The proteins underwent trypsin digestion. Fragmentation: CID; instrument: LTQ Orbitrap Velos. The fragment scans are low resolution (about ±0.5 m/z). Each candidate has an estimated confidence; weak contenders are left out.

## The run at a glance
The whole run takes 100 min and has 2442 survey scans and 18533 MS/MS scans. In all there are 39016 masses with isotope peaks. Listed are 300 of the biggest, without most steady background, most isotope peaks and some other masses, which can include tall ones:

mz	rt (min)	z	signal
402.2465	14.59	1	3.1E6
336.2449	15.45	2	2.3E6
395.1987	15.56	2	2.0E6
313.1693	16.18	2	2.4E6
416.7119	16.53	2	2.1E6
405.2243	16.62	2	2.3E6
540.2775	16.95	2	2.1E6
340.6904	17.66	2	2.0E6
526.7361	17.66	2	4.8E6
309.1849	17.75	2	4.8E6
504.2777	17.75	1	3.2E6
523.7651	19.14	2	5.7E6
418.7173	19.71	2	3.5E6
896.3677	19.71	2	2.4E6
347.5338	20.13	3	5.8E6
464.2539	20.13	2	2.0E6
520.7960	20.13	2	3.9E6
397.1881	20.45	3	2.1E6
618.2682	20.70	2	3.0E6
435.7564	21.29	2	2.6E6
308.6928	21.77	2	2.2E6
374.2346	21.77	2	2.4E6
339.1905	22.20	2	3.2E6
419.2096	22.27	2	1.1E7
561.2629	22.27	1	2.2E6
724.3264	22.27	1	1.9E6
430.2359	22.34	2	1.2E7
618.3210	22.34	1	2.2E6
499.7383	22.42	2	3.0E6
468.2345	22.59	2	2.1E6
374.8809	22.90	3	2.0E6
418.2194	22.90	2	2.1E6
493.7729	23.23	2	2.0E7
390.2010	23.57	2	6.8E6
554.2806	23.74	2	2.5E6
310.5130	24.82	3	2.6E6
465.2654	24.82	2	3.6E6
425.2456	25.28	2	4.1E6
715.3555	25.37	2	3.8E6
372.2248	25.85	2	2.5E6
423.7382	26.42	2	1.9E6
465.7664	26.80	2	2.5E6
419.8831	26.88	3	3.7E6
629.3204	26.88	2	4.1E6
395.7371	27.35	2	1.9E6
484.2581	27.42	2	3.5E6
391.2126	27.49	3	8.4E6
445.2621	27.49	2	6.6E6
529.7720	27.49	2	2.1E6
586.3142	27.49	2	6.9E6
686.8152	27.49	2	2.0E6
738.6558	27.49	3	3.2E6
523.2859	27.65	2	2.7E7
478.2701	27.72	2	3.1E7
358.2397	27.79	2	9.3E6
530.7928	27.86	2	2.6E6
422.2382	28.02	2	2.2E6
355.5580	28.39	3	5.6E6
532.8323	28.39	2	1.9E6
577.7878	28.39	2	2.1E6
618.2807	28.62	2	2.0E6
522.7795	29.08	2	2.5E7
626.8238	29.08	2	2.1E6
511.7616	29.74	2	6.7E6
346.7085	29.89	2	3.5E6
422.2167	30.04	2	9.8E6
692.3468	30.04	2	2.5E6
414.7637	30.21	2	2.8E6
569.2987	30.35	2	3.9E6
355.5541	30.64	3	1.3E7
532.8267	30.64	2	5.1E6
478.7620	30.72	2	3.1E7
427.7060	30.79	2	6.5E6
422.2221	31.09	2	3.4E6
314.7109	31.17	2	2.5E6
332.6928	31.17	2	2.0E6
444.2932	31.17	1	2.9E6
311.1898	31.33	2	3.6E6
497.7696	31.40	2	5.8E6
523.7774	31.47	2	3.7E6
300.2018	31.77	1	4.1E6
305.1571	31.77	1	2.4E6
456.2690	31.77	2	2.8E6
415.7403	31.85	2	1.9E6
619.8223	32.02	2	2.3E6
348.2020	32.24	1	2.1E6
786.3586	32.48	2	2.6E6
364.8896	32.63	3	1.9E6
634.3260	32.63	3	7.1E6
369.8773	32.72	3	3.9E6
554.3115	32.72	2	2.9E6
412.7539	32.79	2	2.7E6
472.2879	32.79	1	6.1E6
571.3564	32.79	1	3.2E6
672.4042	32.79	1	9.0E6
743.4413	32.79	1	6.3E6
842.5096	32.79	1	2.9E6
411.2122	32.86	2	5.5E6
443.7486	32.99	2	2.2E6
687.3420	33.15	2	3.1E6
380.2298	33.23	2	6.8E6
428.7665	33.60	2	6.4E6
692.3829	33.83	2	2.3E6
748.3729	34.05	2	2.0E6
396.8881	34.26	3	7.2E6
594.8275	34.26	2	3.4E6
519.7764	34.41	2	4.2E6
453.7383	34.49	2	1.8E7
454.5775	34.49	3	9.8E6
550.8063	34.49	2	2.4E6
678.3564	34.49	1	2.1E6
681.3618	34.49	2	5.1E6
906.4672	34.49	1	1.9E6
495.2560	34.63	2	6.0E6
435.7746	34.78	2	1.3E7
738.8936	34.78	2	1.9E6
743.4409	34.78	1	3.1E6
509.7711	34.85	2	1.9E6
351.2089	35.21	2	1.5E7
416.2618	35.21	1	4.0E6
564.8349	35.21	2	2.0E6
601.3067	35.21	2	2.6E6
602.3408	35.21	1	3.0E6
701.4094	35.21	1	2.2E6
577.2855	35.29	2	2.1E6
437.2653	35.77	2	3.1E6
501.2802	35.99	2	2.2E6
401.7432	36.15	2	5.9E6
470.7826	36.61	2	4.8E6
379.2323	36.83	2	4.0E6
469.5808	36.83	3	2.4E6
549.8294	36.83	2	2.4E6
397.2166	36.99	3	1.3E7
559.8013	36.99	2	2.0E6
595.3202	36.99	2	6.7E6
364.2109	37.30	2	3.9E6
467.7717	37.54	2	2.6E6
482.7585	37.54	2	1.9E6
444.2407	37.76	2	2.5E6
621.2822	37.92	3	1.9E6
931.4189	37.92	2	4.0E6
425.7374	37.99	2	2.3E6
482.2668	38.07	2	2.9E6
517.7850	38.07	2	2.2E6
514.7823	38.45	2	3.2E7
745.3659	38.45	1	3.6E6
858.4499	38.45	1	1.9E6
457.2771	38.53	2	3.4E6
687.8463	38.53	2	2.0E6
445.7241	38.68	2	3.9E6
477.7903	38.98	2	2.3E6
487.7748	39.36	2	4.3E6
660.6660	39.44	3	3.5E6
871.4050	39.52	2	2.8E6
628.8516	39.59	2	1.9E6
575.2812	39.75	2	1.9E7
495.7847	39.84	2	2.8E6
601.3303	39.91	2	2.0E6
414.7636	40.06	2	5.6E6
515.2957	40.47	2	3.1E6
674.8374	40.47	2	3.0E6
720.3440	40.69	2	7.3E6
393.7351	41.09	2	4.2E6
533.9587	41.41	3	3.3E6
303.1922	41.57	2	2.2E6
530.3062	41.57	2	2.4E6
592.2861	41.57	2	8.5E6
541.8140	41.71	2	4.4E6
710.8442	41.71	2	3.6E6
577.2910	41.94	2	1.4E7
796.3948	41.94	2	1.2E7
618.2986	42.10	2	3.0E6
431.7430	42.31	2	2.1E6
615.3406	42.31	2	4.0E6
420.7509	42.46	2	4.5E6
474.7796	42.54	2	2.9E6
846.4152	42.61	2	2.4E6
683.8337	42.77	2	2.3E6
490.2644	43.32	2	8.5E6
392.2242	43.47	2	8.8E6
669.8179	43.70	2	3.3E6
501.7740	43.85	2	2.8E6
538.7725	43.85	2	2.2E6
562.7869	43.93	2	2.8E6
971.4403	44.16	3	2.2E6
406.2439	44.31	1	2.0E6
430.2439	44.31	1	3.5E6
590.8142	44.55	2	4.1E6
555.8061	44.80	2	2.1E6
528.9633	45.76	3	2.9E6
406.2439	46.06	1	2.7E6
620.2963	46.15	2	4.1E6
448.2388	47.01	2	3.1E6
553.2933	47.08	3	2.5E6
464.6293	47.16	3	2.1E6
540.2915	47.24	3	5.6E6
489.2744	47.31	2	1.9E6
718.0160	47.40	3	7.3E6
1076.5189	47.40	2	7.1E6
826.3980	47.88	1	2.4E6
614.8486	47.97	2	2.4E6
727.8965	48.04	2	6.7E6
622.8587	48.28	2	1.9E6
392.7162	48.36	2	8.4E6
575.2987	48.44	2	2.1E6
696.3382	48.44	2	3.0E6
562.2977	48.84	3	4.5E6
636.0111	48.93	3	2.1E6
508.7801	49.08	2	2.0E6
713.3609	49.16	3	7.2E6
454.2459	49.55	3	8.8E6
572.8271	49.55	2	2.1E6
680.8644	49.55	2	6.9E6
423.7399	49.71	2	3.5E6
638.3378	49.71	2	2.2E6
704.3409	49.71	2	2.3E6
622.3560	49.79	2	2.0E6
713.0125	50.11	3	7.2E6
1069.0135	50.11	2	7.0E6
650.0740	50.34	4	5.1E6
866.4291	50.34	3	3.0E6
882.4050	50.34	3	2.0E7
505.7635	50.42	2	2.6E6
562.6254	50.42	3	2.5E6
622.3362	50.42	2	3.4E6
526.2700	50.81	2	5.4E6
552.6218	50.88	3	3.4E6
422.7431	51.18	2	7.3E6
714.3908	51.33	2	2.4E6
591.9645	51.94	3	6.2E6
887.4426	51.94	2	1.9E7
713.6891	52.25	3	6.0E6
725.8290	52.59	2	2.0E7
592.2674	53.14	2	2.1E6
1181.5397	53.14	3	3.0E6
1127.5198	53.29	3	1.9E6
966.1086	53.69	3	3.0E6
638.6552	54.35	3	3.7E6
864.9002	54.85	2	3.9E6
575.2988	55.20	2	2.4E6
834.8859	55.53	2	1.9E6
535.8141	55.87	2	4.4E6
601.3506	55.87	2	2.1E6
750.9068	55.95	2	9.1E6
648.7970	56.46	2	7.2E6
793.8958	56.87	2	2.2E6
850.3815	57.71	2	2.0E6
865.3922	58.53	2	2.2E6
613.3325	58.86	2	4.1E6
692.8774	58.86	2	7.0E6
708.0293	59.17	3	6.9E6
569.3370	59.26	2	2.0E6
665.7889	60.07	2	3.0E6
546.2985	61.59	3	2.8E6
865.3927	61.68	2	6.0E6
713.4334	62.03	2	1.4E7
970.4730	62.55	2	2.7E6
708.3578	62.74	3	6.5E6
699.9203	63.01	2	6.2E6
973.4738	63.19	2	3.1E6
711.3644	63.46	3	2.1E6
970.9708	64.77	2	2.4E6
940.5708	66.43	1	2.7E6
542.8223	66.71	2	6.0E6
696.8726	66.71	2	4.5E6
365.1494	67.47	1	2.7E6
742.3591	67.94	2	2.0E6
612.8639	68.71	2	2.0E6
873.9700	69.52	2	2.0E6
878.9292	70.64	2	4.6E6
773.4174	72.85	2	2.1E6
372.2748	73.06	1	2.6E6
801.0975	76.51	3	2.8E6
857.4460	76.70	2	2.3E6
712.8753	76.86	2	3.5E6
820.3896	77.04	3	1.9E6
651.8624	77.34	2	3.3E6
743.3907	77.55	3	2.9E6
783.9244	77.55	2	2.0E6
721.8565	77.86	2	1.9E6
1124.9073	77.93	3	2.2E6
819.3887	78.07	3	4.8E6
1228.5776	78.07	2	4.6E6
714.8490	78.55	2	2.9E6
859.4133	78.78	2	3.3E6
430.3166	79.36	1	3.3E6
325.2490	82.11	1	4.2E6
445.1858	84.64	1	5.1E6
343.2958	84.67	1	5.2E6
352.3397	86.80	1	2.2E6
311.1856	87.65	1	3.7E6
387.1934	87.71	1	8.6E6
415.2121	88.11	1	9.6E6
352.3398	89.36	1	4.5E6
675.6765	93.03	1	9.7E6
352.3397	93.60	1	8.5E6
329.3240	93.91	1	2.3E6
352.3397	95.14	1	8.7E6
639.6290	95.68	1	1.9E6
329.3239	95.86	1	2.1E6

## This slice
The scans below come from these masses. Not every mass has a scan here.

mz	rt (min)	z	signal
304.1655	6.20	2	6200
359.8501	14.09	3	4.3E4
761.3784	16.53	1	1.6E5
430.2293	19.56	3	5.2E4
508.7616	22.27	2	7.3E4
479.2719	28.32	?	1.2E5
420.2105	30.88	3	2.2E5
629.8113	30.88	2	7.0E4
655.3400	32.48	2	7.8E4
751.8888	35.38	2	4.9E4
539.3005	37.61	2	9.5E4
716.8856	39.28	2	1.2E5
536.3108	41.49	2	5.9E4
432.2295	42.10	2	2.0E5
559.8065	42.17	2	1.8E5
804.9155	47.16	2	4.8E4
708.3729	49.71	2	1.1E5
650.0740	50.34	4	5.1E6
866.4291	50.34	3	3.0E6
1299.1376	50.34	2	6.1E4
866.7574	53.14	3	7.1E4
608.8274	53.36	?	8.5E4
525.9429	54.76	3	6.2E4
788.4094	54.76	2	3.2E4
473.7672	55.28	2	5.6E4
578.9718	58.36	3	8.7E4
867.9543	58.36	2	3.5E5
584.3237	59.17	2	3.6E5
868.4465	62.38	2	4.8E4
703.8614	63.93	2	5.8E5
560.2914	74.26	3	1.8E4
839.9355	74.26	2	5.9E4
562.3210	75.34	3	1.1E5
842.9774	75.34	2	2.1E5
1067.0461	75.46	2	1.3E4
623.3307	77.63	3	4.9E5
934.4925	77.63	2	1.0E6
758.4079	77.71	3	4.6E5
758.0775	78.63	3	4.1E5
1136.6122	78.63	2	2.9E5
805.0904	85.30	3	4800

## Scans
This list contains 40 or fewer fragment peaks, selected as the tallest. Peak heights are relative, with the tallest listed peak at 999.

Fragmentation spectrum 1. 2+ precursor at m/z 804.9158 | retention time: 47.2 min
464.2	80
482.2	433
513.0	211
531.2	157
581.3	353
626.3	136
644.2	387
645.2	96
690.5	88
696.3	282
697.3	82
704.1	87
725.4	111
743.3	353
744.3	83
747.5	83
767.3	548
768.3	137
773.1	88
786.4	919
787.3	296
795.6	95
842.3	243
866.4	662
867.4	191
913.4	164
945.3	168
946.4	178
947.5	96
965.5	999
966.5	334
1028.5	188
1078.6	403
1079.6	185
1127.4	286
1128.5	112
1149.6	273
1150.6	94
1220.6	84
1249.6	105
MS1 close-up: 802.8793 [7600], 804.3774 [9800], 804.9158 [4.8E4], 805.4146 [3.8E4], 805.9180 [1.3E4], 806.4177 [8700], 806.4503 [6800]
What each peak is:
m/z 482.2: y4
m/z 581.3: y5
m/z 696.3: y6
m/z 767.3: y7
m/z 866.4: y8
m/z 965.5: y9
m/z 1078.6: y10
m/z 1149.6: y11
m/z 1220.6: y12
m/z 747.5: y15++
m/z 531.2: b6
m/z 644.2: b7
m/z 743.3: b8
m/z 842.3: b9
m/z 913.4: b10
m/z 1028.5: b11
m/z 1127.4: b12
m/z 464.2: y4-H2O
m/z 626.3: b7-H2O
m/z 725.4: b8-H2O
m/z 645.2: b7 iso1
m/z 697.3: y6 iso1
m/z 744.3: b8 iso1
m/z 768.3: y7 iso1
m/z 867.4: y8 iso1
m/z 966.5: y9 iso1
m/z 1079.6: y10 iso1
m/z 1128.5: b12 iso1
m/z 1150.6: y11 iso1
Rank 1: N[Deamidated]GSEAAIVVADVPTHK - 98%

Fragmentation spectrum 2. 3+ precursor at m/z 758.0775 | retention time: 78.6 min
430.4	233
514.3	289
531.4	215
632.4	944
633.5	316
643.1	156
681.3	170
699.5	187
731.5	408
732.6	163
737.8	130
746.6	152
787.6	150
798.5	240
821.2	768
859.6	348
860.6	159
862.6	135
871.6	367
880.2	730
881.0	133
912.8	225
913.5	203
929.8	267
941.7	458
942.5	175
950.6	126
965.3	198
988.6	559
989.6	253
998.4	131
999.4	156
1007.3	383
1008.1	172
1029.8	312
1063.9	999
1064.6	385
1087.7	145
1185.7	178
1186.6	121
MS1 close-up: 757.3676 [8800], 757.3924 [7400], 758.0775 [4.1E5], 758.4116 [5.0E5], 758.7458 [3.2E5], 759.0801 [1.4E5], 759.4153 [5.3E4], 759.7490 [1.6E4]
What each peak is:
m/z 430.4: y4
m/z 531.4: y5
m/z 632.4: y6
m/z 731.5: y7
m/z 859.6: y8
m/z 988.6: y9
m/z 1087.7: y10
m/z 737.8: y13++
m/z 787.6: y14++
m/z 880.2: y16++
m/z 929.8: y17++
m/z 965.3: y18++
m/z 1029.8: y19++
m/z 514.3: b5
m/z 699.5: b7
m/z 798.5: b8
m/z 1185.7: b11
m/z 643.1: b12++
m/z 821.2: b15++
m/z 871.6: b16++
m/z 950.6: b18++
m/z 1007.3: b19++
m/z 1063.9: b20++
m/z 862.6: b16-H2O++
m/z 941.7: b18-H2O++
m/z 633.5: y6 iso1
m/z 732.6: y7 iso1
m/z 860.6: y8 iso1
m/z 989.6: y9 iso1
m/z 1186.6: b11 iso1
Rank 1: TLEAVGQVNSWVEQVTTGLIK - 99%

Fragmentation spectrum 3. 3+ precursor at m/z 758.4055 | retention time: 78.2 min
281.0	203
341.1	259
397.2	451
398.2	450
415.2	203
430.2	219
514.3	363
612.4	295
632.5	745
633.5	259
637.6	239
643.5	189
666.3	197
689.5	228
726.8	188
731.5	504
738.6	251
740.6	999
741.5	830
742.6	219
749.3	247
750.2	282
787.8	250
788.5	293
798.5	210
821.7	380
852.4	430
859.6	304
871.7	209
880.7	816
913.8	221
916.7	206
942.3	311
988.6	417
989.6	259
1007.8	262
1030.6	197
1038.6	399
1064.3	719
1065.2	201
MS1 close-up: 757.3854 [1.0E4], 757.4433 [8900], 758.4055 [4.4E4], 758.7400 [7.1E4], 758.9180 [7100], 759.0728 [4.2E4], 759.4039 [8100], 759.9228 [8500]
Compared with scan 2, the neutral mass is about 0.98 Da heavier. Shared peaks include that scan's b19++, b20++, y6, y7, y8, y9, y14++ and y16++.
What each peak is:
m/z 632.5: y6
m/z 731.5: y7
m/z 859.6: y8
m/z 988.6: y9
m/z 637.6: y11++
m/z 738.6: y13++
m/z 787.8: y14++
m/z 852.4: y15++
m/z 880.7: y16++
m/z 415.2: b4
m/z 514.3: b5
m/z 798.5: b8
m/z 643.5: b12++
m/z 821.7: b15++
m/z 1007.8: b19++
m/z 1064.3: b20++
m/z 430.2: y4 or y8++
m/z 871.7: y16-H2O++ or b16++
m/z 633.5: y6 iso1
m/z 989.6: y9 iso1
Rank 1: TLEAVGQVN[Deamidated]SWVEQVTTGLIK - 95%

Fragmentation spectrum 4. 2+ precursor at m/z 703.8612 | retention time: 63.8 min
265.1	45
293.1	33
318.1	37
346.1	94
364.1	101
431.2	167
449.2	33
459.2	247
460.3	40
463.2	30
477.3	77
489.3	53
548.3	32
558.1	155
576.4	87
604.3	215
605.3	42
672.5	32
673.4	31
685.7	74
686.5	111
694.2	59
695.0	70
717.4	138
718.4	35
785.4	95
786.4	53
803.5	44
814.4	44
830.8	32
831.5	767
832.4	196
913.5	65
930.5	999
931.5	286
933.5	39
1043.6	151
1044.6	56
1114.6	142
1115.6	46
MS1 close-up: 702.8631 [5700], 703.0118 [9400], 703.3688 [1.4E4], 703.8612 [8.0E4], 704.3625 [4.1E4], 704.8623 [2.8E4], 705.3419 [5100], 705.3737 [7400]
What each peak is:
m/z 489.3: y4
m/z 604.3: y5
m/z 717.4: y6
m/z 831.5: y7
m/z 930.5: y8
m/z 1043.6: y9
m/z 1114.6: y10
m/z 558.1: y10++
m/z 293.1: b2
m/z 364.1: b3
m/z 477.3: b4
m/z 576.4: b5
m/z 803.5: b7
m/z 814.4: y7-NH3
m/z 913.5: y8-NH3
m/z 346.1: b3-H2O
m/z 459.2: b4-H2O
m/z 672.5: b6-H2O
m/z 785.4: b7-H2O
m/z 265.1: a2
m/z 449.2: a4
m/z 548.3: a5
m/z 695.0: precursor-H2O++
m/z 605.3: y5 iso1
m/z 718.4: y6 iso1
m/z 832.4: y7 iso1
m/z 931.5: y8 iso1
m/z 1044.6: y9 iso1
m/z 1115.6: y10 iso1
Rank 1: EYAIVNLDDLNK - 99%

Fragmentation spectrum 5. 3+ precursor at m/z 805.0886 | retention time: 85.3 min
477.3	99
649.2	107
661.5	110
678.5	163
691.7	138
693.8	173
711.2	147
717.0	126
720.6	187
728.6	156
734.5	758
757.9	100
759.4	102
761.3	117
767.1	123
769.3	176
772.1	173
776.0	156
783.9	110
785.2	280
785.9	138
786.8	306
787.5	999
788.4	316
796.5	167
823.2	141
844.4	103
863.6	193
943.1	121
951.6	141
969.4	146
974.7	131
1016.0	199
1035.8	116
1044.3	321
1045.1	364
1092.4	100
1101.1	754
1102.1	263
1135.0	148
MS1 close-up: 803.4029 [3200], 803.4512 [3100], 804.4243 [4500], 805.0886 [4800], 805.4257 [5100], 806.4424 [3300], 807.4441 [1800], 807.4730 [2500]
What each peak is:
m/z 787.5: y7
m/z 844.4: y8
m/z 693.8: y12++
m/z 757.9: y13++
m/z 951.6: y16++
m/z 1016.0: y17++
m/z 1044.3: y18++
m/z 1101.1: y19++
m/z 734.5: y19+++
m/z 863.6: b15++
m/z 969.4: b17++
m/z 788.4: y7 iso1
Rank 1: VLLGEEEEQRQ[Deamidated]QEGVIVELSK - 30%; alternatively VLLGEEEEQRQQ[Deamidated]EGVIVELSK - 30%; alternatively VLLGEEEEQ[Deamidated]RQQEGVIVELSK - 30%

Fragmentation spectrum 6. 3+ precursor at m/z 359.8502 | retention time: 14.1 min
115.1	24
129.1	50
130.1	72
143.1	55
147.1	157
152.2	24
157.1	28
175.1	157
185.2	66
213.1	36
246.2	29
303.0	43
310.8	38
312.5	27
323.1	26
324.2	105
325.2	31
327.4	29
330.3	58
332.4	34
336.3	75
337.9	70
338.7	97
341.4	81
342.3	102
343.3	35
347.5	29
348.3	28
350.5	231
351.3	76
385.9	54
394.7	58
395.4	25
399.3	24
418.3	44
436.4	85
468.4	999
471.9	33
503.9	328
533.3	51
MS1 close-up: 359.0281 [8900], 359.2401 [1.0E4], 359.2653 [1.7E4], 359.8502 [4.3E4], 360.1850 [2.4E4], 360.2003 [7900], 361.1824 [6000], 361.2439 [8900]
What each peak is:
m/z 147.1: y1
m/z 418.3: y3
m/z 394.7: y7++
m/z 468.4: y8++
m/z 503.9: y9++
m/z 143.1: b2
m/z 115.1: a2
Rank 1: AAM[Oxidation]EAGIDRK - 99%

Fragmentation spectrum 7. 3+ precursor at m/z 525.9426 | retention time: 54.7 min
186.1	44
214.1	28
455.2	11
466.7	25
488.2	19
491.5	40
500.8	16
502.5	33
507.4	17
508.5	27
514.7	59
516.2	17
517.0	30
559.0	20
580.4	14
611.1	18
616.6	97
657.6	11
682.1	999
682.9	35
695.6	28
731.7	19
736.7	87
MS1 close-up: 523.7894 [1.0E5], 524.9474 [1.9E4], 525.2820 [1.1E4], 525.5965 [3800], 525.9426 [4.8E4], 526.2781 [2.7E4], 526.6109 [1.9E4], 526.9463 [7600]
What each peak is:
m/z 491.5: y4
m/z 466.7: y9++
m/z 502.5: y10++
m/z 559.0: y11++
m/z 616.6: y12++
m/z 682.1: y13++
m/z 214.1: b2
m/z 186.1: a2
Rank 1: NVMDLAGVADVTSKR - 95%

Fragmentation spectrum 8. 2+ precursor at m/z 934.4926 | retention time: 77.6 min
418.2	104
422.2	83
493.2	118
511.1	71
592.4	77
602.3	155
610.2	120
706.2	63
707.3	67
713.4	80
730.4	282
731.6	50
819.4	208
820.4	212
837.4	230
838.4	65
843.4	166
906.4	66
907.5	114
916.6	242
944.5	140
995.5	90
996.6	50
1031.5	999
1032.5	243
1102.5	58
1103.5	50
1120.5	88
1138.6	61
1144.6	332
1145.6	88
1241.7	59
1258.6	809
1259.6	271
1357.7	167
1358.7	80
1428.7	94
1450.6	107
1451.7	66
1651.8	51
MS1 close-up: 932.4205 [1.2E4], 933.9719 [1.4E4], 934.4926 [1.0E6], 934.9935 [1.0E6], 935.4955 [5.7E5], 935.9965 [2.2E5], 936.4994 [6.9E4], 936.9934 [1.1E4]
What each peak is:
m/z 418.2: y4
m/z 602.3: y6
m/z 730.4: y7
m/z 843.4: y8
m/z 944.5: y9
m/z 1031.5: y10
m/z 1144.6: y11
m/z 1258.6: y12
m/z 1357.7: y13
m/z 1428.7: y14
m/z 511.1: b4
m/z 610.2: b5
m/z 837.4: b7
m/z 1138.6: b10
m/z 1450.6: b13
m/z 713.4: y7-NH3
m/z 1241.7: y12-NH3
m/z 493.2: b4-H2O
m/z 592.4: b5-H2O
m/z 706.2: b6-H2O
m/z 707.3: b6-NH3
m/z 819.4: b7-H2O
m/z 820.4: b7-NH3
m/z 906.4: b8-H2O
m/z 907.5: b8-NH3
m/z 1120.5: b10-H2O
m/z 422.2: b3-H2O or y8++
m/z 838.4: b7 iso1
m/z 1032.5: y10 iso1
m/z 1145.6: y11 iso1
m/z 1259.6: y12 iso1
m/z 1358.7: y13 iso1
m/z 1451.7: b13 iso1
Rank 1: EYFAVNLSTLQALAEAK - 99%

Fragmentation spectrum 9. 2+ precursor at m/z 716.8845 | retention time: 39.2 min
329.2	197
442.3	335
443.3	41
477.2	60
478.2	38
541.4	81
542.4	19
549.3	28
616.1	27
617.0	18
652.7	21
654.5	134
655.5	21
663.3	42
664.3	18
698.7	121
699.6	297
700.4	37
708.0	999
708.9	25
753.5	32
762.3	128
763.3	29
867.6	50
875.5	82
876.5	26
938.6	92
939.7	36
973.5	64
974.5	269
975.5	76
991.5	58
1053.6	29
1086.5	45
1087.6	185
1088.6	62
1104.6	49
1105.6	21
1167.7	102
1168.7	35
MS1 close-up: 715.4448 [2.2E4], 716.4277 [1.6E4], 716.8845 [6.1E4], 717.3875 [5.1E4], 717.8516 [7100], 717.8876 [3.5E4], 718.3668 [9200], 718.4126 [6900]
What each peak is:
m/z 329.2: y3
m/z 442.3: y4
m/z 541.4: y5
m/z 654.5: y6
m/z 753.5: y7
m/z 867.6: y8
m/z 938.6: y9
m/z 1053.6: y10
m/z 1167.7: y11
m/z 991.5: b9
m/z 1104.6: b10
m/z 477.2: b4-H2O
m/z 549.3: b5-NH3
m/z 663.3: b6-NH3
m/z 762.3: b7-NH3
m/z 875.5: b8-NH3
m/z 973.5: b9-H2O
m/z 974.5: b9-NH3
m/z 1086.5: b10-H2O
m/z 1087.6: b10-NH3
m/z 708.0: precursor-H2O++
m/z 443.3: y4 iso1
m/z 542.4: y5 iso1
m/z 655.5: y6 iso1
m/z 664.3: b6-NH3 iso1
m/z 763.3: b7-NH3 iso1
m/z 876.5: b8-NH3 iso1
m/z 939.7: y9 iso1
m/z 975.5: b9-NH3 iso1
m/z 1088.6: b10-NH3 iso1
m/z 1105.6: b10 iso1
m/z 1168.7: y11 iso1
Rank 1: QHNDANVLVLPGR - 50%; alternatively QHNDANVIVLPGR - 50%

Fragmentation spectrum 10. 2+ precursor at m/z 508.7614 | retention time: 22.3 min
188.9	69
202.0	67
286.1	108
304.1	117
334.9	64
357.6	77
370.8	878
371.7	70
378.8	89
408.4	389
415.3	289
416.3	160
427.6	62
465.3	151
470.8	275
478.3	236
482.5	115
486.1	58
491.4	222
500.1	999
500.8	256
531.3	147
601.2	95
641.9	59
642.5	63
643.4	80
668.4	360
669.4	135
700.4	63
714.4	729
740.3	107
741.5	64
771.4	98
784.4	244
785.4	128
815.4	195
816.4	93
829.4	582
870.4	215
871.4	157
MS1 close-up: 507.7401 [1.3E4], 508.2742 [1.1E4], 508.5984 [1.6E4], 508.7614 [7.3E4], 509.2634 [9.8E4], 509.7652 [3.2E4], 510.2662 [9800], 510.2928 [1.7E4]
What each peak is:
m/z 416.3: y4
m/z 531.3: y5
m/z 668.4: y6
m/z 334.9: y6++
m/z 815.4: y7
m/z 408.4: y7++
m/z 465.3: y8++
m/z 202.0: b2
m/z 486.1: b4
m/z 601.2: b5
m/z 700.4: b6
m/z 771.4: b7
m/z 870.4: b8
m/z 500.1: precursor-H2O++
m/z 669.4: y6 iso1
m/z 816.4: y7 iso1
Rank 1: SNFHDVAVK - 99%

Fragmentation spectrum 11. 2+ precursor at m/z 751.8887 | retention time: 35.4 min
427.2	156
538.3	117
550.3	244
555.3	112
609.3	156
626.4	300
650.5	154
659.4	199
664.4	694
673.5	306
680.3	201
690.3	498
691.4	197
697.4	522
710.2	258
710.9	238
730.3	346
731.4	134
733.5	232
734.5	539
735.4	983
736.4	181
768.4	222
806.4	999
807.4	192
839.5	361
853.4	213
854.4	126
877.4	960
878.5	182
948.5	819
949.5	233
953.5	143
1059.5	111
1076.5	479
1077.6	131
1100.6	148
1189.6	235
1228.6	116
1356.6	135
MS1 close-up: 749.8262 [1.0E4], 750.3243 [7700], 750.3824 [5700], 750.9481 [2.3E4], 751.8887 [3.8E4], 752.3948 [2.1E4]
What each peak is:
m/z 550.3: y4
m/z 664.4: y5
m/z 735.4: y6
m/z 806.4: y7
m/z 877.4: y8
m/z 948.5: y9
m/z 1076.5: y10
m/z 1189.6: y11
m/z 659.4: y12++
m/z 427.2: b4
m/z 555.3: b5
m/z 626.4: b6
m/z 697.4: b7
m/z 768.4: b8
m/z 839.5: b9
m/z 953.5: b10
m/z 1100.6: b11
m/z 1228.6: b12
m/z 1356.6: b13
m/z 1059.5: y10-NH3
m/z 538.3: b5-NH3
m/z 609.3: b6-NH3
m/z 680.3: b7-NH3
m/z 736.4: y6 iso1
m/z 807.4: y7 iso1
m/z 878.5: y8 iso1
m/z 949.5: y9 iso1
m/z 1077.6: y10 iso1
Rank 1: GQQLQAAAANFQQK - 99%

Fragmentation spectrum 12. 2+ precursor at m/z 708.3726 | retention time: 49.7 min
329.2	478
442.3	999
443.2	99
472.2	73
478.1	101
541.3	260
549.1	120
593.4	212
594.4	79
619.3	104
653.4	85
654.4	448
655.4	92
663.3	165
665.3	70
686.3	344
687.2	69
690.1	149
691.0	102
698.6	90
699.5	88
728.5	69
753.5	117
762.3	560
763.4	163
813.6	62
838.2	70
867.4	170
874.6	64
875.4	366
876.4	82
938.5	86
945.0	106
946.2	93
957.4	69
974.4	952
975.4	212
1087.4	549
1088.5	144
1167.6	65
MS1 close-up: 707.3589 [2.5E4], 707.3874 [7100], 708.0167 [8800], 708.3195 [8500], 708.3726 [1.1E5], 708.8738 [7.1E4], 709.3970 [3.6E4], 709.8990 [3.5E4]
What each peak is:
m/z 329.2: y3
m/z 442.3: y4
m/z 541.3: y5
m/z 654.4: y6
m/z 753.5: y7
m/z 867.4: y8
m/z 938.5: y9
m/z 478.1: b4
m/z 549.1: b5
m/z 663.3: b6
m/z 762.3: b7
m/z 875.4: b8
m/z 974.4: b9
m/z 1087.4: b10
m/z 957.4: b9-NH3
m/z 443.2: y4 iso1
m/z 655.4: y6 iso1
m/z 763.4: b7 iso1
m/z 876.4: b8 iso1
m/z 975.4: b9 iso1
m/z 1088.5: b10 iso1
Rank 1: [Gln->pyro-Glu]-QHNDANVLVLPGR - 50%; alternatively [Gln->pyro-Glu]-QHNDANVIVLPGR - 50%

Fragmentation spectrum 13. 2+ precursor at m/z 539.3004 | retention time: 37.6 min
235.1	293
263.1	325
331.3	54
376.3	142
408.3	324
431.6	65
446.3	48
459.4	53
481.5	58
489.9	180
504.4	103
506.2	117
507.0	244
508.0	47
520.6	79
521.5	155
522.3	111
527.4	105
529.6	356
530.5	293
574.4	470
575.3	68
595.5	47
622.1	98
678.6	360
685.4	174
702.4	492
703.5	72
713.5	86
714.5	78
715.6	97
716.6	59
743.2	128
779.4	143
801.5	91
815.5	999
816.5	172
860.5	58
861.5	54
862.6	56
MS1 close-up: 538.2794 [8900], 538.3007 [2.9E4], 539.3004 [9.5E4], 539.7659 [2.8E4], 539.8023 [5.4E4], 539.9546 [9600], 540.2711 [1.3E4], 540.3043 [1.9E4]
What each peak is:
m/z 331.3: y3
m/z 459.4: y5
m/z 574.4: y6
m/z 702.4: y7
m/z 815.5: y8
m/z 408.3: y8++
m/z 489.9: y9++
m/z 263.1: b2
m/z 376.3: b3
m/z 504.4: b4
m/z 860.5: b8
m/z 685.4: y7-NH3
m/z 235.1: a2
m/z 575.3: y6 iso1
m/z 703.5: y7 iso1
m/z 816.5: y8 iso1
Rank 1: VYLQN[Deamidated]GAIAK - 98%

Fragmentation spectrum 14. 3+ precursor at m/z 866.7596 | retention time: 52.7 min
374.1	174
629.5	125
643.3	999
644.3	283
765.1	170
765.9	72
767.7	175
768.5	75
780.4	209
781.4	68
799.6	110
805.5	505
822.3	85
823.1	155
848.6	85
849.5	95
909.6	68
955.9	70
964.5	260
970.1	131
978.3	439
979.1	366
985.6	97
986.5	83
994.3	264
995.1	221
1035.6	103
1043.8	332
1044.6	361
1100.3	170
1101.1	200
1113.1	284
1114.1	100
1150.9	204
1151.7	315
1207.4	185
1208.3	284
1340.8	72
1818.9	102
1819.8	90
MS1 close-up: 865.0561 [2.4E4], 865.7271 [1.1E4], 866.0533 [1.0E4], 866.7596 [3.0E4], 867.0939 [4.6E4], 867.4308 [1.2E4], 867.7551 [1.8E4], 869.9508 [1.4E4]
What each peak is:
m/z 374.1: y3
m/z 643.3: y6
m/z 780.4: y7
m/z 765.1: y13++
m/z 823.1: y14++
m/z 994.3: y17++
m/z 1043.8: y18++
m/z 1100.3: y19++
m/z 1150.9: y20++
m/z 767.7: y20+++
m/z 1207.4: y21++
m/z 805.5: y21+++
m/z 1340.8: b12
m/z 1818.9: b16
m/z 978.3: b17++
m/z 1113.1: b20++
m/z 985.6: y17-H2O++
m/z 644.3: y6 iso1
m/z 781.4: y7 iso1
m/z 1819.8: b16 iso1
Rank 1: AILTLVNNDDRDSYN[Deamidated]LHPGDAQR - 40%; alternatively AILTLVN[Deamidated]NDDRDSYNLHPGDAQR - 25%; alternatively AILTLVNN[Deamidated]DDRDSYNLHPGDAQR - 20%

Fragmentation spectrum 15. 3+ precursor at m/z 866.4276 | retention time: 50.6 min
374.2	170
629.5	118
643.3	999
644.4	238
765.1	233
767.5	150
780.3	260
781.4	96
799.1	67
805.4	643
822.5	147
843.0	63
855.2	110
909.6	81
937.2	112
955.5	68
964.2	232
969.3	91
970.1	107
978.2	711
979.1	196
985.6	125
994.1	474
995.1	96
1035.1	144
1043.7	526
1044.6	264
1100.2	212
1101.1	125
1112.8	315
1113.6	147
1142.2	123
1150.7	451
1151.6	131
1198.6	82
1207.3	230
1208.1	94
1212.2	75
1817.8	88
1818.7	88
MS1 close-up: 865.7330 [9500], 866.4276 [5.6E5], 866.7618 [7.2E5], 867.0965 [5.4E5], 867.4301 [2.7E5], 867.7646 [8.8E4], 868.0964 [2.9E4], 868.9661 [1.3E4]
What each peak is:
m/z 374.2: y3
m/z 643.3: y6
m/z 780.3: y7
m/z 629.5: y11++
m/z 765.1: y13++
m/z 937.2: y16++
m/z 994.1: y17++
m/z 1043.7: y18++
m/z 1100.2: y19++
m/z 1150.7: y20++
m/z 767.5: y20+++
m/z 1207.3: y21++
m/z 805.4: y21+++
m/z 843.0: y22+++
m/z 1817.8: b16
m/z 909.6: b16++
m/z 978.2: b17++
m/z 1112.8: b20++
m/z 1212.2: b22++
m/z 799.1: y21-H2O+++
m/z 822.5: y14++ or b8-NH3
m/z 969.3: b17-H2O++ or b17-NH3++
m/z 644.4: y6 iso1
m/z 781.4: y7 iso1
m/z 1818.7: b16 iso1
Rank 1: AILTLVNNDDRDSYNLHPGDAQR - 99%

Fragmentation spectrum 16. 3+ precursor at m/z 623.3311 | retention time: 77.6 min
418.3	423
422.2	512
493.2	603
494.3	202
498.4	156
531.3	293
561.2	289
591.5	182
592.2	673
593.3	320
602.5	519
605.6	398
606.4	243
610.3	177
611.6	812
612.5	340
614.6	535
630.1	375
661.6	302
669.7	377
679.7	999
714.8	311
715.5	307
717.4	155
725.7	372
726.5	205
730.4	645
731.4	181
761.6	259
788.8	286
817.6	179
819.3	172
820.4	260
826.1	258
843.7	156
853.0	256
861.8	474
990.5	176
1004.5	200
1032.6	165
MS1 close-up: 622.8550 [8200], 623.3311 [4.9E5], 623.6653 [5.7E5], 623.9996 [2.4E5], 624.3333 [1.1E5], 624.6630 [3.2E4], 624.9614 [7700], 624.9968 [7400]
The same neutral mass as scan 8, at another charge and at about the same time. The peaks in common include scan 8's b5, y4, y6, y7 and y8.
What each peak is:
m/z 418.3: y4
m/z 531.3: y5
m/z 602.5: y6
m/z 730.4: y7
m/z 843.7: y8
m/z 630.1: y12++
m/z 679.7: y13++
m/z 714.8: y14++
m/z 788.8: y15++
m/z 610.3: b5
m/z 669.7: b12++
m/z 761.6: b14++
m/z 826.1: b15++
m/z 861.8: b16++
m/z 493.2: b4-H2O
m/z 819.3: b7-H2O
m/z 820.4: b7-NH3
m/z 422.2: y8++ or b3-H2O
m/z 494.3: b4-H2O iso1
m/z 731.4: y7 iso1
Rank 1: EYFAVNLSTLQALAEAK - 99%

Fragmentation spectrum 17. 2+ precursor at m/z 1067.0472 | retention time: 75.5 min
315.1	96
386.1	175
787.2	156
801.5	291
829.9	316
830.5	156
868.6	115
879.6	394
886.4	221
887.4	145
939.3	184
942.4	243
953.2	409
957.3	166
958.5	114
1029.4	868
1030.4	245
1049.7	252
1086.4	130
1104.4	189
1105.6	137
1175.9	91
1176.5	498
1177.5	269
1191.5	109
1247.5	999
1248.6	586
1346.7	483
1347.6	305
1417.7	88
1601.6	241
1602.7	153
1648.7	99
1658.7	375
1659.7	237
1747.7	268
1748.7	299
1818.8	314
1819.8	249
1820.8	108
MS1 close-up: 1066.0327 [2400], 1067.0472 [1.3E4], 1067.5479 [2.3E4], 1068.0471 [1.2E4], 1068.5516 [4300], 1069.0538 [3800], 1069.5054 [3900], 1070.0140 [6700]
What each peak is:
m/z 315.1: y3
m/z 386.1: y4
m/z 942.4: y9
m/z 1029.4: y10
m/z 1176.5: y11
m/z 1247.5: y12
m/z 1346.7: y13
m/z 1417.7: y14
m/z 1601.6: y16
m/z 801.5: y16++
m/z 1658.7: y17
m/z 829.9: y17++
m/z 879.6: y18++
m/z 953.2: y19++
m/z 787.2: b8
m/z 886.4: b9
m/z 957.3: b10
m/z 1104.4: b11
m/z 1191.5: b12
m/z 1648.7: b16
m/z 1747.7: b17
m/z 1818.8: b18
m/z 939.3: b10-H2O
m/z 887.4: b9 iso1
m/z 1030.4: y10 iso1
m/z 1105.6: b11 iso1
m/z 1177.5: y11 iso1
m/z 1248.6: y12 iso1
m/z 1347.6: y13 iso1
m/z 1602.7: y16 iso1
m/z 1659.7: y17 iso1
m/z 1748.7: b17 iso1
m/z 1819.8: b18 iso1
Rank 1: DLFVGPSAVAFSNEDVVAPAK - 99%

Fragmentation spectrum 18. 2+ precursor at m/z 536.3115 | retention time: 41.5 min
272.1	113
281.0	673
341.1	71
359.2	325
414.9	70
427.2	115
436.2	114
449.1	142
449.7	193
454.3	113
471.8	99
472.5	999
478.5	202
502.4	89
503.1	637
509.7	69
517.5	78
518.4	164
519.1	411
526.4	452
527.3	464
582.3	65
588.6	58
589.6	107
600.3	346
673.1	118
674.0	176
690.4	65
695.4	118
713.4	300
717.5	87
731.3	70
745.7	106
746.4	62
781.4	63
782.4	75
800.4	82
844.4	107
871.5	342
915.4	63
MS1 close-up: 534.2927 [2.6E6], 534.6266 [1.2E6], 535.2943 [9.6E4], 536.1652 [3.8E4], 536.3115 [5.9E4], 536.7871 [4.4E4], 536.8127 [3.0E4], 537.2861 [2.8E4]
What each peak is:
m/z 272.1: y2
m/z 600.3: y5
m/z 713.4: y6
m/z 871.5: y8
m/z 436.2: y8++
m/z 800.4: b8
m/z 427.2: y8-H2O++
m/z 341.1: b4-H2O
m/z 782.4: b8-H2O
m/z 359.2: y3 or b4
m/z 454.3: b5-H2O or y4-H2O
m/z 695.4: b7-H2O or y6-H2O
m/z 527.3: precursor-H2O++
Rank 1: SLGTIQISPR - 99%

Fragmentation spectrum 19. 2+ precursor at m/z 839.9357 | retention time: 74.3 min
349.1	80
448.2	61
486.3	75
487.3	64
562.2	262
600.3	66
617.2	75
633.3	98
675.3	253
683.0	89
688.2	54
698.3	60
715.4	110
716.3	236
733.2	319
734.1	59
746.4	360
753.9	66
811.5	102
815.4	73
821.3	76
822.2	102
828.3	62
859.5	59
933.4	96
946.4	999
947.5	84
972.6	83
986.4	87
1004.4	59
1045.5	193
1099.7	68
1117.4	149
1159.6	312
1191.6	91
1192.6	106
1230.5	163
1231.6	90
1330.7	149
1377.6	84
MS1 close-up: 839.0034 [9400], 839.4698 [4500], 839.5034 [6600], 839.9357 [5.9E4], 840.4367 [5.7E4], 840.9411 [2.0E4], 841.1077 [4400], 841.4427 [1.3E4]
What each peak is:
m/z 349.1: y3
m/z 448.2: y4
m/z 562.2: y5
m/z 675.3: y6
m/z 746.4: y7
m/z 946.4: y9
m/z 1045.5: y10
m/z 1159.6: y11
m/z 1230.5: y12
m/z 1377.6: y13
m/z 753.9: y14++
m/z 733.2: b7
m/z 933.4: b9
m/z 1004.4: b10
m/z 1117.4: b11
m/z 1231.6: b12
m/z 1330.7: b13
m/z 815.4: y8-H2O
m/z 617.2: b6-NH3
m/z 715.4: b7-H2O
m/z 716.3: b7-NH3
m/z 828.3: b8-H2O
m/z 986.4: b10-H2O
m/z 1099.7: b11-H2O
m/z 734.1: b7 iso1
m/z 947.5: y9 iso1
Rank 1: TAEFANVLSALNVDSK - 99%

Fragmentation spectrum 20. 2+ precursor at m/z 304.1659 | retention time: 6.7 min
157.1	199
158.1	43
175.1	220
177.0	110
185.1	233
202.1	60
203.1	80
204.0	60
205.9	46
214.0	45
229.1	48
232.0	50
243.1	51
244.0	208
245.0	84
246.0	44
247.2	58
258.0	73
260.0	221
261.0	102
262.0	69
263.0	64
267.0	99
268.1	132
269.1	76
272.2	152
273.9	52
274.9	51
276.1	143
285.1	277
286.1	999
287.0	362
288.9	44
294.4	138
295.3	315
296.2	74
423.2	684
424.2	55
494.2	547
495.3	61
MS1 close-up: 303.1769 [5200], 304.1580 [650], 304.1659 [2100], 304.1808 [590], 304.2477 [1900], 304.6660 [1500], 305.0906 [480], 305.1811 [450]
What each peak is: none made
Rank 1: not identified

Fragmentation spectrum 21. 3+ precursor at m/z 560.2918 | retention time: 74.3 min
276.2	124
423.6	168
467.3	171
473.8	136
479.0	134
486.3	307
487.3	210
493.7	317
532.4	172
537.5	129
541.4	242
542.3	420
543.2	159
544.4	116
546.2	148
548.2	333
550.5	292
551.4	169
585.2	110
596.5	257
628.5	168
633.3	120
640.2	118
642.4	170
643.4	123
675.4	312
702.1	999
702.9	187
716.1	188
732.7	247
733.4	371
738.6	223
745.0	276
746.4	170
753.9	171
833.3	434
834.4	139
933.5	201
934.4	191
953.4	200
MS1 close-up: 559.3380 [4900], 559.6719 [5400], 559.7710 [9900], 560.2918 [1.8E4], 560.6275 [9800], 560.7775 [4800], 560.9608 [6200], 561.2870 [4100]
The same neutral mass as scan 19, at another charge and at about the same time. Recurring here: that scan's b7, b9, y6, y7 and y14++.
What each peak is:
m/z 675.4: y6
m/z 746.4: y7
m/z 833.3: y8
m/z 473.8: y9++
m/z 753.9: y14++
m/z 733.4: b7
m/z 933.5: b9
m/z 467.3: b9++
m/z 745.0: y14-H2O++
m/z 493.7: b10-H2O++
m/z 550.5: b11-H2O++
m/z 834.4: y8 iso1
Rank 1: TAEFANVLSALNVDSK - 90%

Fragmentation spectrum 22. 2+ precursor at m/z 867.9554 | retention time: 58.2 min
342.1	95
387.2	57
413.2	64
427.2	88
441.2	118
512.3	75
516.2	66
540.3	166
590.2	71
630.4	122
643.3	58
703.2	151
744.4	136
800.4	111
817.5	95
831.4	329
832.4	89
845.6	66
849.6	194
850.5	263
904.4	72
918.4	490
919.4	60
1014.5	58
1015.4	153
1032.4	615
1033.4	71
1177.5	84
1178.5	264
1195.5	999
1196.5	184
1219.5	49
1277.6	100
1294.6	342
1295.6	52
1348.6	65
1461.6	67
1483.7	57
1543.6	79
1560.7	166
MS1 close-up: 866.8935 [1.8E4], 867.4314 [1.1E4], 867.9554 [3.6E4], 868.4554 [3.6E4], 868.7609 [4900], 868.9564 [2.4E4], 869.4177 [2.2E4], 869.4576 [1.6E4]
What each peak is:
m/z 387.2: y3
m/z 516.2: y4
m/z 630.4: y5
m/z 744.4: y6
m/z 831.4: y7
m/z 918.4: y8
m/z 1032.4: y9
m/z 1195.5: y10
m/z 1294.6: y11
m/z 342.1: b3
m/z 441.2: b4
m/z 540.3: b5
m/z 703.2: b6
m/z 817.5: b7
m/z 904.4: b8
m/z 1219.5: b11
m/z 1348.6: b12
m/z 1461.6: b13
m/z 1560.7: b14
m/z 1014.5: y9-H2O
m/z 1015.4: y9-NH3
m/z 1177.5: y10-H2O
m/z 1178.5: y10-NH3
m/z 1277.6: y11-NH3
m/z 800.4: b7-NH3
m/z 1543.6: b14-NH3
m/z 413.2: a4
m/z 512.3: a5
m/z 832.4: y7 iso1
m/z 919.4: y8 iso1
m/z 1033.4: y9 iso1
m/z 1196.5: y10 iso1
m/z 1295.6: y11 iso1
Rank 1: LLDVVYNSSNNELVR - 99%

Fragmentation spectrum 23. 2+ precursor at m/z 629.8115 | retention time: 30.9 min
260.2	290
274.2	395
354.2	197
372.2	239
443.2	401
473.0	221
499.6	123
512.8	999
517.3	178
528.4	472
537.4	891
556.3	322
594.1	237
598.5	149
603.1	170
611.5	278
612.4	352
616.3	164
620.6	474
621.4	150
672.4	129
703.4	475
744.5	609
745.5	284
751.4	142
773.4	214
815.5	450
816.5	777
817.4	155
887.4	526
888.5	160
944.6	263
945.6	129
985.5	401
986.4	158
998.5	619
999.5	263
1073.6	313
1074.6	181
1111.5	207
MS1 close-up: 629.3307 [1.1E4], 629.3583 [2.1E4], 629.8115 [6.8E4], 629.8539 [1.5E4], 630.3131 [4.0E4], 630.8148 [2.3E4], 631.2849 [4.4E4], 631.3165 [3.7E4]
What each peak is:
m/z 274.2: y2
m/z 517.3: y4
m/z 703.4: y6
m/z 816.5: y7
m/z 887.4: y8
m/z 512.8: y9++
m/z 372.2: b3
m/z 443.2: b4
m/z 556.3: b5
m/z 985.5: b9
m/z 354.2: b3-H2O
m/z 620.6: precursor-H2O++
m/z 817.4: y7 iso1
m/z 888.5: y8 iso1
m/z 986.4: b9 iso1
Rank 1: SFHALAN[Deamidated]QDVR - 90%; alternatively SFHALANQ[Deamidated]DVR - 5%

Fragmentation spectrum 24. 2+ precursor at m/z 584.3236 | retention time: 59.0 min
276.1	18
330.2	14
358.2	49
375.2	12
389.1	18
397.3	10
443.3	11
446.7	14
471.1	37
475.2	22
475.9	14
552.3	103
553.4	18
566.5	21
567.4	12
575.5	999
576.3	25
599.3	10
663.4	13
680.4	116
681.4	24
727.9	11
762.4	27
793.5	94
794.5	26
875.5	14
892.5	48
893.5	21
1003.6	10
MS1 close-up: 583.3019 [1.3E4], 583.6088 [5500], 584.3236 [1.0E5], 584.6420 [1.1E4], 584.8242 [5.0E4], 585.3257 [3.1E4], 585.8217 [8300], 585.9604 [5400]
What each peak is:
m/z 552.3: y4
m/z 680.4: y5
m/z 793.5: y6
m/z 358.2: b3-NH3
m/z 762.4: b6-NH3
m/z 575.5: precursor-H2O++
m/z 553.4: y4 iso1
m/z 681.4: y5 iso1
m/z 794.5: y6 iso1
Rank 1: QFVLQYLEK - 99%

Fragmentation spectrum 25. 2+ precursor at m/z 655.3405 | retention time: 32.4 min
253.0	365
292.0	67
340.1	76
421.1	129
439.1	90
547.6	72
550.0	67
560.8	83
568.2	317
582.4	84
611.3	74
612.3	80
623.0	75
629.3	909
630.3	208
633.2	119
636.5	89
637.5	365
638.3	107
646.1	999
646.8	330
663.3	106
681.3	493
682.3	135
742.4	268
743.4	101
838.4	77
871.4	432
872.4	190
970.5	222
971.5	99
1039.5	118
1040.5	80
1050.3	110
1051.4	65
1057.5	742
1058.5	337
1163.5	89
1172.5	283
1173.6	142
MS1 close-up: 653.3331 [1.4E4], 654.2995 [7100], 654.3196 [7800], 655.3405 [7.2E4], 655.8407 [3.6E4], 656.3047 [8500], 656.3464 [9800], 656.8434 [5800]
What each peak is:
m/z 629.3: y6
m/z 742.4: y7
m/z 871.4: y8
m/z 970.5: y9
m/z 1057.5: y10
m/z 1172.5: y11
m/z 253.0: b2
m/z 340.1: b3
m/z 439.1: b4
m/z 568.2: b5
m/z 681.3: b6
m/z 1050.3: b10
m/z 1163.5: b11
m/z 582.4: b11++
m/z 611.3: y6-H2O
m/z 612.3: y6-NH3
m/z 1039.5: y10-H2O
m/z 421.1: b4-H2O
m/z 550.0: b5-H2O
m/z 663.3: b6-H2O
m/z 646.1: precursor-H2O++
m/z 630.3: y6 iso1
m/z 682.3: b6 iso1
m/z 743.4: y7 iso1
m/z 872.4: y8 iso1
m/z 971.5: y9 iso1
m/z 1051.4: b10 iso1
m/z 1058.5: y10 iso1
m/z 1173.6: y11 iso1
Rank 1: HDSVEIPASNIK - 99%

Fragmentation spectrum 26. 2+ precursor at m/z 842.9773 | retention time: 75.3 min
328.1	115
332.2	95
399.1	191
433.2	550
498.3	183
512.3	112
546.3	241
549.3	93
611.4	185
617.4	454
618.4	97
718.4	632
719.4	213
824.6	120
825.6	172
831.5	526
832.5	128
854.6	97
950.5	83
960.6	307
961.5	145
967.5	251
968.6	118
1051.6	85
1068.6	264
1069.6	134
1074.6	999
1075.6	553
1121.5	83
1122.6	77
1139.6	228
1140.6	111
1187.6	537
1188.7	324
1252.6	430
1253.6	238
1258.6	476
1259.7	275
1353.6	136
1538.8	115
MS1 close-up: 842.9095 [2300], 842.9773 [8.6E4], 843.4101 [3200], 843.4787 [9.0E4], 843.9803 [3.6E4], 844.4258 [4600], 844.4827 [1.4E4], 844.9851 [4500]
What each peak is:
m/z 332.2: y3
m/z 433.2: y4
m/z 546.3: y5
m/z 617.4: y6
m/z 718.4: y7
m/z 831.5: y8
m/z 960.6: y9
m/z 1074.6: y10
m/z 1187.6: y11
m/z 1258.6: y12
m/z 328.1: b3
m/z 498.3: b5
m/z 611.4: b6
m/z 854.6: b8
m/z 967.5: b9
m/z 1068.6: b10
m/z 1139.6: b11
m/z 1252.6: b12
m/z 1353.6: b13
m/z 1538.8: b15
m/z 950.5: b9-NH3
m/z 1051.6: b10-NH3
m/z 1121.5: b11-H2O
m/z 618.4: y6 iso1
m/z 719.4: y7 iso1
m/z 832.5: y8 iso1
m/z 961.5: y9 iso1
m/z 968.6: b9 iso1
m/z 1069.6: b10 iso1
m/z 1075.6: y10 iso1
m/z 1140.6: b11 iso1
m/z 1188.7: y11 iso1
m/z 1253.6: b12 iso1
m/z 1259.7: y12 iso1
Rank 1: IVDVAINEITAITGQK - 99%

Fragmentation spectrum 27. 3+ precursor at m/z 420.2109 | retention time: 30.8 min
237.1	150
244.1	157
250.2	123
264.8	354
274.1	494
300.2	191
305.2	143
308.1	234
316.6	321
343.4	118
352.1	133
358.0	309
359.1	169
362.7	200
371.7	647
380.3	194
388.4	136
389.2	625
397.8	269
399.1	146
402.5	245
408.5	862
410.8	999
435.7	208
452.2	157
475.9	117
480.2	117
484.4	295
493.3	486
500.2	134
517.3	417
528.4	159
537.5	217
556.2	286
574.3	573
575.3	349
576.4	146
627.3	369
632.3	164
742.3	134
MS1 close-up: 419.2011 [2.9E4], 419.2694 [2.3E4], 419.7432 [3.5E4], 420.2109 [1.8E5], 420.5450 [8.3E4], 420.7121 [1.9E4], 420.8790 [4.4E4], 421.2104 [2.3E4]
Same neutral mass as scan 23, at another charge and at about the same time. The peaks in common include scan 23's b5, y2 and y4.
What each peak is:
m/z 274.1: y2
m/z 389.2: y3
m/z 517.3: y4
m/z 632.3: y5
m/z 316.6: y5++
m/z 352.1: y6++
m/z 408.5: y7++
m/z 556.2: b5
m/z 627.3: b6
m/z 742.3: b7
m/z 371.7: b7++
m/z 493.3: b9++
m/z 500.2: y4-NH3
m/z 305.2: b6-H2O++
m/z 362.7: b7-H2O++
m/z 484.4: b9-H2O++
Rank 1: SFHALAN[Deamidated]QDVR - 98%

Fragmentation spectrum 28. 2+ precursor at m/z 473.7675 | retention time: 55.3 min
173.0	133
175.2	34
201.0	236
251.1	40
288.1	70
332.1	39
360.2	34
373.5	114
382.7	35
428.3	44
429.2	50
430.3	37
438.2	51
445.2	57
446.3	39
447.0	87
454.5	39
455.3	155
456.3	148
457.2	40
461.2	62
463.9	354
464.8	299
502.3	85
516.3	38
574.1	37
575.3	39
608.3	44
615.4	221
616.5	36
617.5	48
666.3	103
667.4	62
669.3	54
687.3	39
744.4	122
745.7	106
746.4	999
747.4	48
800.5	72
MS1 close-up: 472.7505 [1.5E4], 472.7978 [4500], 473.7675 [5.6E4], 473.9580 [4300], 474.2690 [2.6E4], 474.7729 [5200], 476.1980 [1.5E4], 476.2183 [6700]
What each peak is:
m/z 502.3: y4
m/z 615.4: y5
m/z 746.4: y6
m/z 438.2: y7++
m/z 201.0: b2
m/z 332.1: b3
m/z 445.2: b4
m/z 687.3: b6
m/z 800.5: b7
m/z 669.3: b6-H2O
m/z 173.0: a2
m/z 616.5: y5 iso1
m/z 747.4: y6 iso1
Rank 1: AEMLEILK - 98%

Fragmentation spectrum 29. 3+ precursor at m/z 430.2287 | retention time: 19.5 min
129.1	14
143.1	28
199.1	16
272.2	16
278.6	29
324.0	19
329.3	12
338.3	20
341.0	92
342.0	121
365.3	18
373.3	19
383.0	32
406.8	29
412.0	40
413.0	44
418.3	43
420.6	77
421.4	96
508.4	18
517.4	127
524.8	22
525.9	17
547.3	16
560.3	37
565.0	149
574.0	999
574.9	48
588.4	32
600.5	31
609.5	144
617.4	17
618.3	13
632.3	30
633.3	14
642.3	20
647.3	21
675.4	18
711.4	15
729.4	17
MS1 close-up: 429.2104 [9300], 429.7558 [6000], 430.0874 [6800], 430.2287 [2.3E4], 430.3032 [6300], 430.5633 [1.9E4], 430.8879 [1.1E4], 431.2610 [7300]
What each peak is:
m/z 560.3: y5
m/z 647.3: y6
m/z 517.4: y9++
m/z 574.0: y10++
m/z 609.5: y11++
m/z 143.1: b2
m/z 642.3: b6
m/z 565.0: y10-H2O++
m/z 600.5: y11-H2O++
Rank 1: AAIKEESEGNLK - 90%

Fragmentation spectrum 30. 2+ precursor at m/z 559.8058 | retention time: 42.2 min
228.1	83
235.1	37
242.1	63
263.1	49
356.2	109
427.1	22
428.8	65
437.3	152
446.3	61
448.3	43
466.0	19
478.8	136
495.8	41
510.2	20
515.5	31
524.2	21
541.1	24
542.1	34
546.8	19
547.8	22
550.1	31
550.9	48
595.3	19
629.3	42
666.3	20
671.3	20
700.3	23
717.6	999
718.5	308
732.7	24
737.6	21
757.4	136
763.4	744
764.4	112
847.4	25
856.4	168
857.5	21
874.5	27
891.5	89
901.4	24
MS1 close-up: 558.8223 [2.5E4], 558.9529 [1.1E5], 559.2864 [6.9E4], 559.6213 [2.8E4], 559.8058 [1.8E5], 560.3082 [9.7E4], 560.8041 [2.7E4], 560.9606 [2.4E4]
What each peak is:
m/z 448.3: y4
m/z 595.3: y5
m/z 666.3: y6
m/z 763.4: y7
m/z 891.5: y8
m/z 446.3: y8++
m/z 495.8: y9++
m/z 228.1: b3
m/z 356.2: b4
m/z 524.2: b6
m/z 671.3: b7
m/z 901.4: b9
m/z 874.5: y8-NH3
m/z 550.9: precursor-H2O++
m/z 764.4: y7 iso1
Rank 1: AGVQPAFMVAK - 99%

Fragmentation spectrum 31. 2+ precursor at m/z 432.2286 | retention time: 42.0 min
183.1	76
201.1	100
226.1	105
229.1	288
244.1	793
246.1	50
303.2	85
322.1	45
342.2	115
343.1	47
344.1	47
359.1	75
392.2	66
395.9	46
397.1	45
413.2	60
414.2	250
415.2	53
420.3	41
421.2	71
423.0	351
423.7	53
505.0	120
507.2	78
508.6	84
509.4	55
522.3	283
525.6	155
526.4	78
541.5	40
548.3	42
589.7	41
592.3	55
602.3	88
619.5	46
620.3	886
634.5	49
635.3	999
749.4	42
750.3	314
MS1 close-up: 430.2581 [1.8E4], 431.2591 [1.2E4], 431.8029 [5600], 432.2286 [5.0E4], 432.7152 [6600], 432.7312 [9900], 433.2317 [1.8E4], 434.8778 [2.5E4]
What each peak is:
m/z 244.1: y2
m/z 359.1: y3
m/z 522.3: y4
m/z 635.3: y5
m/z 750.3: y6
m/z 229.1: b2
m/z 342.2: b3
m/z 620.3: b5
m/z 226.1: y2-H2O
m/z 602.3: b5-H2O
m/z 201.1: a2
m/z 592.3: a5
m/z 423.0: precursor-H2O++
Rank 1: IDLYDPK - 99%

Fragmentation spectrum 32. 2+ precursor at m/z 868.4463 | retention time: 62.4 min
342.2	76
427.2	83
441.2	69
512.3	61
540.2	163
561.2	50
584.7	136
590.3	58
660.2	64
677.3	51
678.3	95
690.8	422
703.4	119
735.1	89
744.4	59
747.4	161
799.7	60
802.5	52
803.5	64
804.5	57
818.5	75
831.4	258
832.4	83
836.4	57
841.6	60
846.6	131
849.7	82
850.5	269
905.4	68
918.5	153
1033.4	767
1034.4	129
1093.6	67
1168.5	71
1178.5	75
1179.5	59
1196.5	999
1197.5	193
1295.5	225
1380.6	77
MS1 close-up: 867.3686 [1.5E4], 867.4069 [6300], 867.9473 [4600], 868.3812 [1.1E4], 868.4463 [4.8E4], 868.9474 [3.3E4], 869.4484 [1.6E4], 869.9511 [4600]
Against scan 22, the neutral mass is about 0.98 Da heavier. Recurring here: that scan's b3, b4, b5, b6, y6, y7 and y8.
What each peak is:
m/z 744.4: y6
m/z 831.4: y7
m/z 918.5: y8
m/z 1033.4: y9
m/z 1196.5: y10
m/z 1295.5: y11
m/z 342.2: b3
m/z 441.2: b4
m/z 540.2: b5
m/z 703.4: b6
m/z 818.5: b7
m/z 905.4: b8
m/z 1178.5: y10-H2O
m/z 512.3: a5
m/z 832.4: y7 iso1
m/z 1034.4: y9 iso1
m/z 1197.5: y10 iso1
Rank 1: LLDVVYN[Deamidated]SSNNELVR - 99%

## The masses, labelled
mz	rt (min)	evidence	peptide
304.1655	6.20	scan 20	unassigned
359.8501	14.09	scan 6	AAM[Oxidation]EAGIDRK
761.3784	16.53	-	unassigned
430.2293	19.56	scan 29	AAIKEESEGNLK
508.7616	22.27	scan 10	SNFHDVAVK
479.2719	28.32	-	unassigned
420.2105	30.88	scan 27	SFHALAN[Deamidated]QDVR
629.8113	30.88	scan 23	SFHALAN[Deamidated]QDVR (site uncertain)
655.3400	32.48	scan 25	HDSVEIPASNIK
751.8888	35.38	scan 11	GQQLQAAAANFQQK
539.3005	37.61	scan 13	VYLQN[Deamidated]GAIAK
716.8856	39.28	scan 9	QHNDANVLVLPGR (I or L uncertain)
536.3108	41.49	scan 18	SLGTIQISPR
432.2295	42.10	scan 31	IDLYDPK
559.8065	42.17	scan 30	AGVQPAFMVAK
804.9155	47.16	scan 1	N[Deamidated]GSEAAIVVADVPTHK
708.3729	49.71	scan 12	[Gln->pyro-Glu]-QHNDANVLVLPGR (I or L uncertain)
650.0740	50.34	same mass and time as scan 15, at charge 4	AILTLVNNDDRDSYNLHPGDAQR
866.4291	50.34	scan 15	AILTLVNNDDRDSYNLHPGDAQR
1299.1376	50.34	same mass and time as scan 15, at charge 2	AILTLVNNDDRDSYNLHPGDAQR
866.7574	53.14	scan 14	AILTLVNNDDRDSYN[Deamidated]LHPGDAQR (site uncertain)
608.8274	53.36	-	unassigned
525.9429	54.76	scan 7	NVMDLAGVADVTSKR
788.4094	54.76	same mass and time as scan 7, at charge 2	NVMDLAGVADVTSKR
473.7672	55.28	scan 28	AEMLEILK
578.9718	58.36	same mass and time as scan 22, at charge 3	LLDVVYNSSNNELVR
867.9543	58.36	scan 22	LLDVVYNSSNNELVR
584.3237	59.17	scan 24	QFVLQYLEK
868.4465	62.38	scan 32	LLDVVYN[Deamidated]SSNNELVR
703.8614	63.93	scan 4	EYAIVNLDDLNK
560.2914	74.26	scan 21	TAEFANVLSALNVDSK
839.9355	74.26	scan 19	TAEFANVLSALNVDSK
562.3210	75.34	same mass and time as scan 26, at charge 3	IVDVAINEITAITGQK
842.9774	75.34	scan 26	IVDVAINEITAITGQK
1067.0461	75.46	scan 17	DLFVGPSAVAFSNEDVVAPAK
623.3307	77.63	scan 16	EYFAVNLSTLQALAEAK
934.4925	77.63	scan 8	EYFAVNLSTLQALAEAK
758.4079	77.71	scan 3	TLEAVGQVN[Deamidated]SWVEQVTTGLIK
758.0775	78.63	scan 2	TLEAVGQVNSWVEQVTTGLIK
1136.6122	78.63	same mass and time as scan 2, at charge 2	TLEAVGQVNSWVEQVTTGLIK
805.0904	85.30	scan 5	VLLGEEEEQRQ[Deamidated]QEGVIVELSK (site uncertain)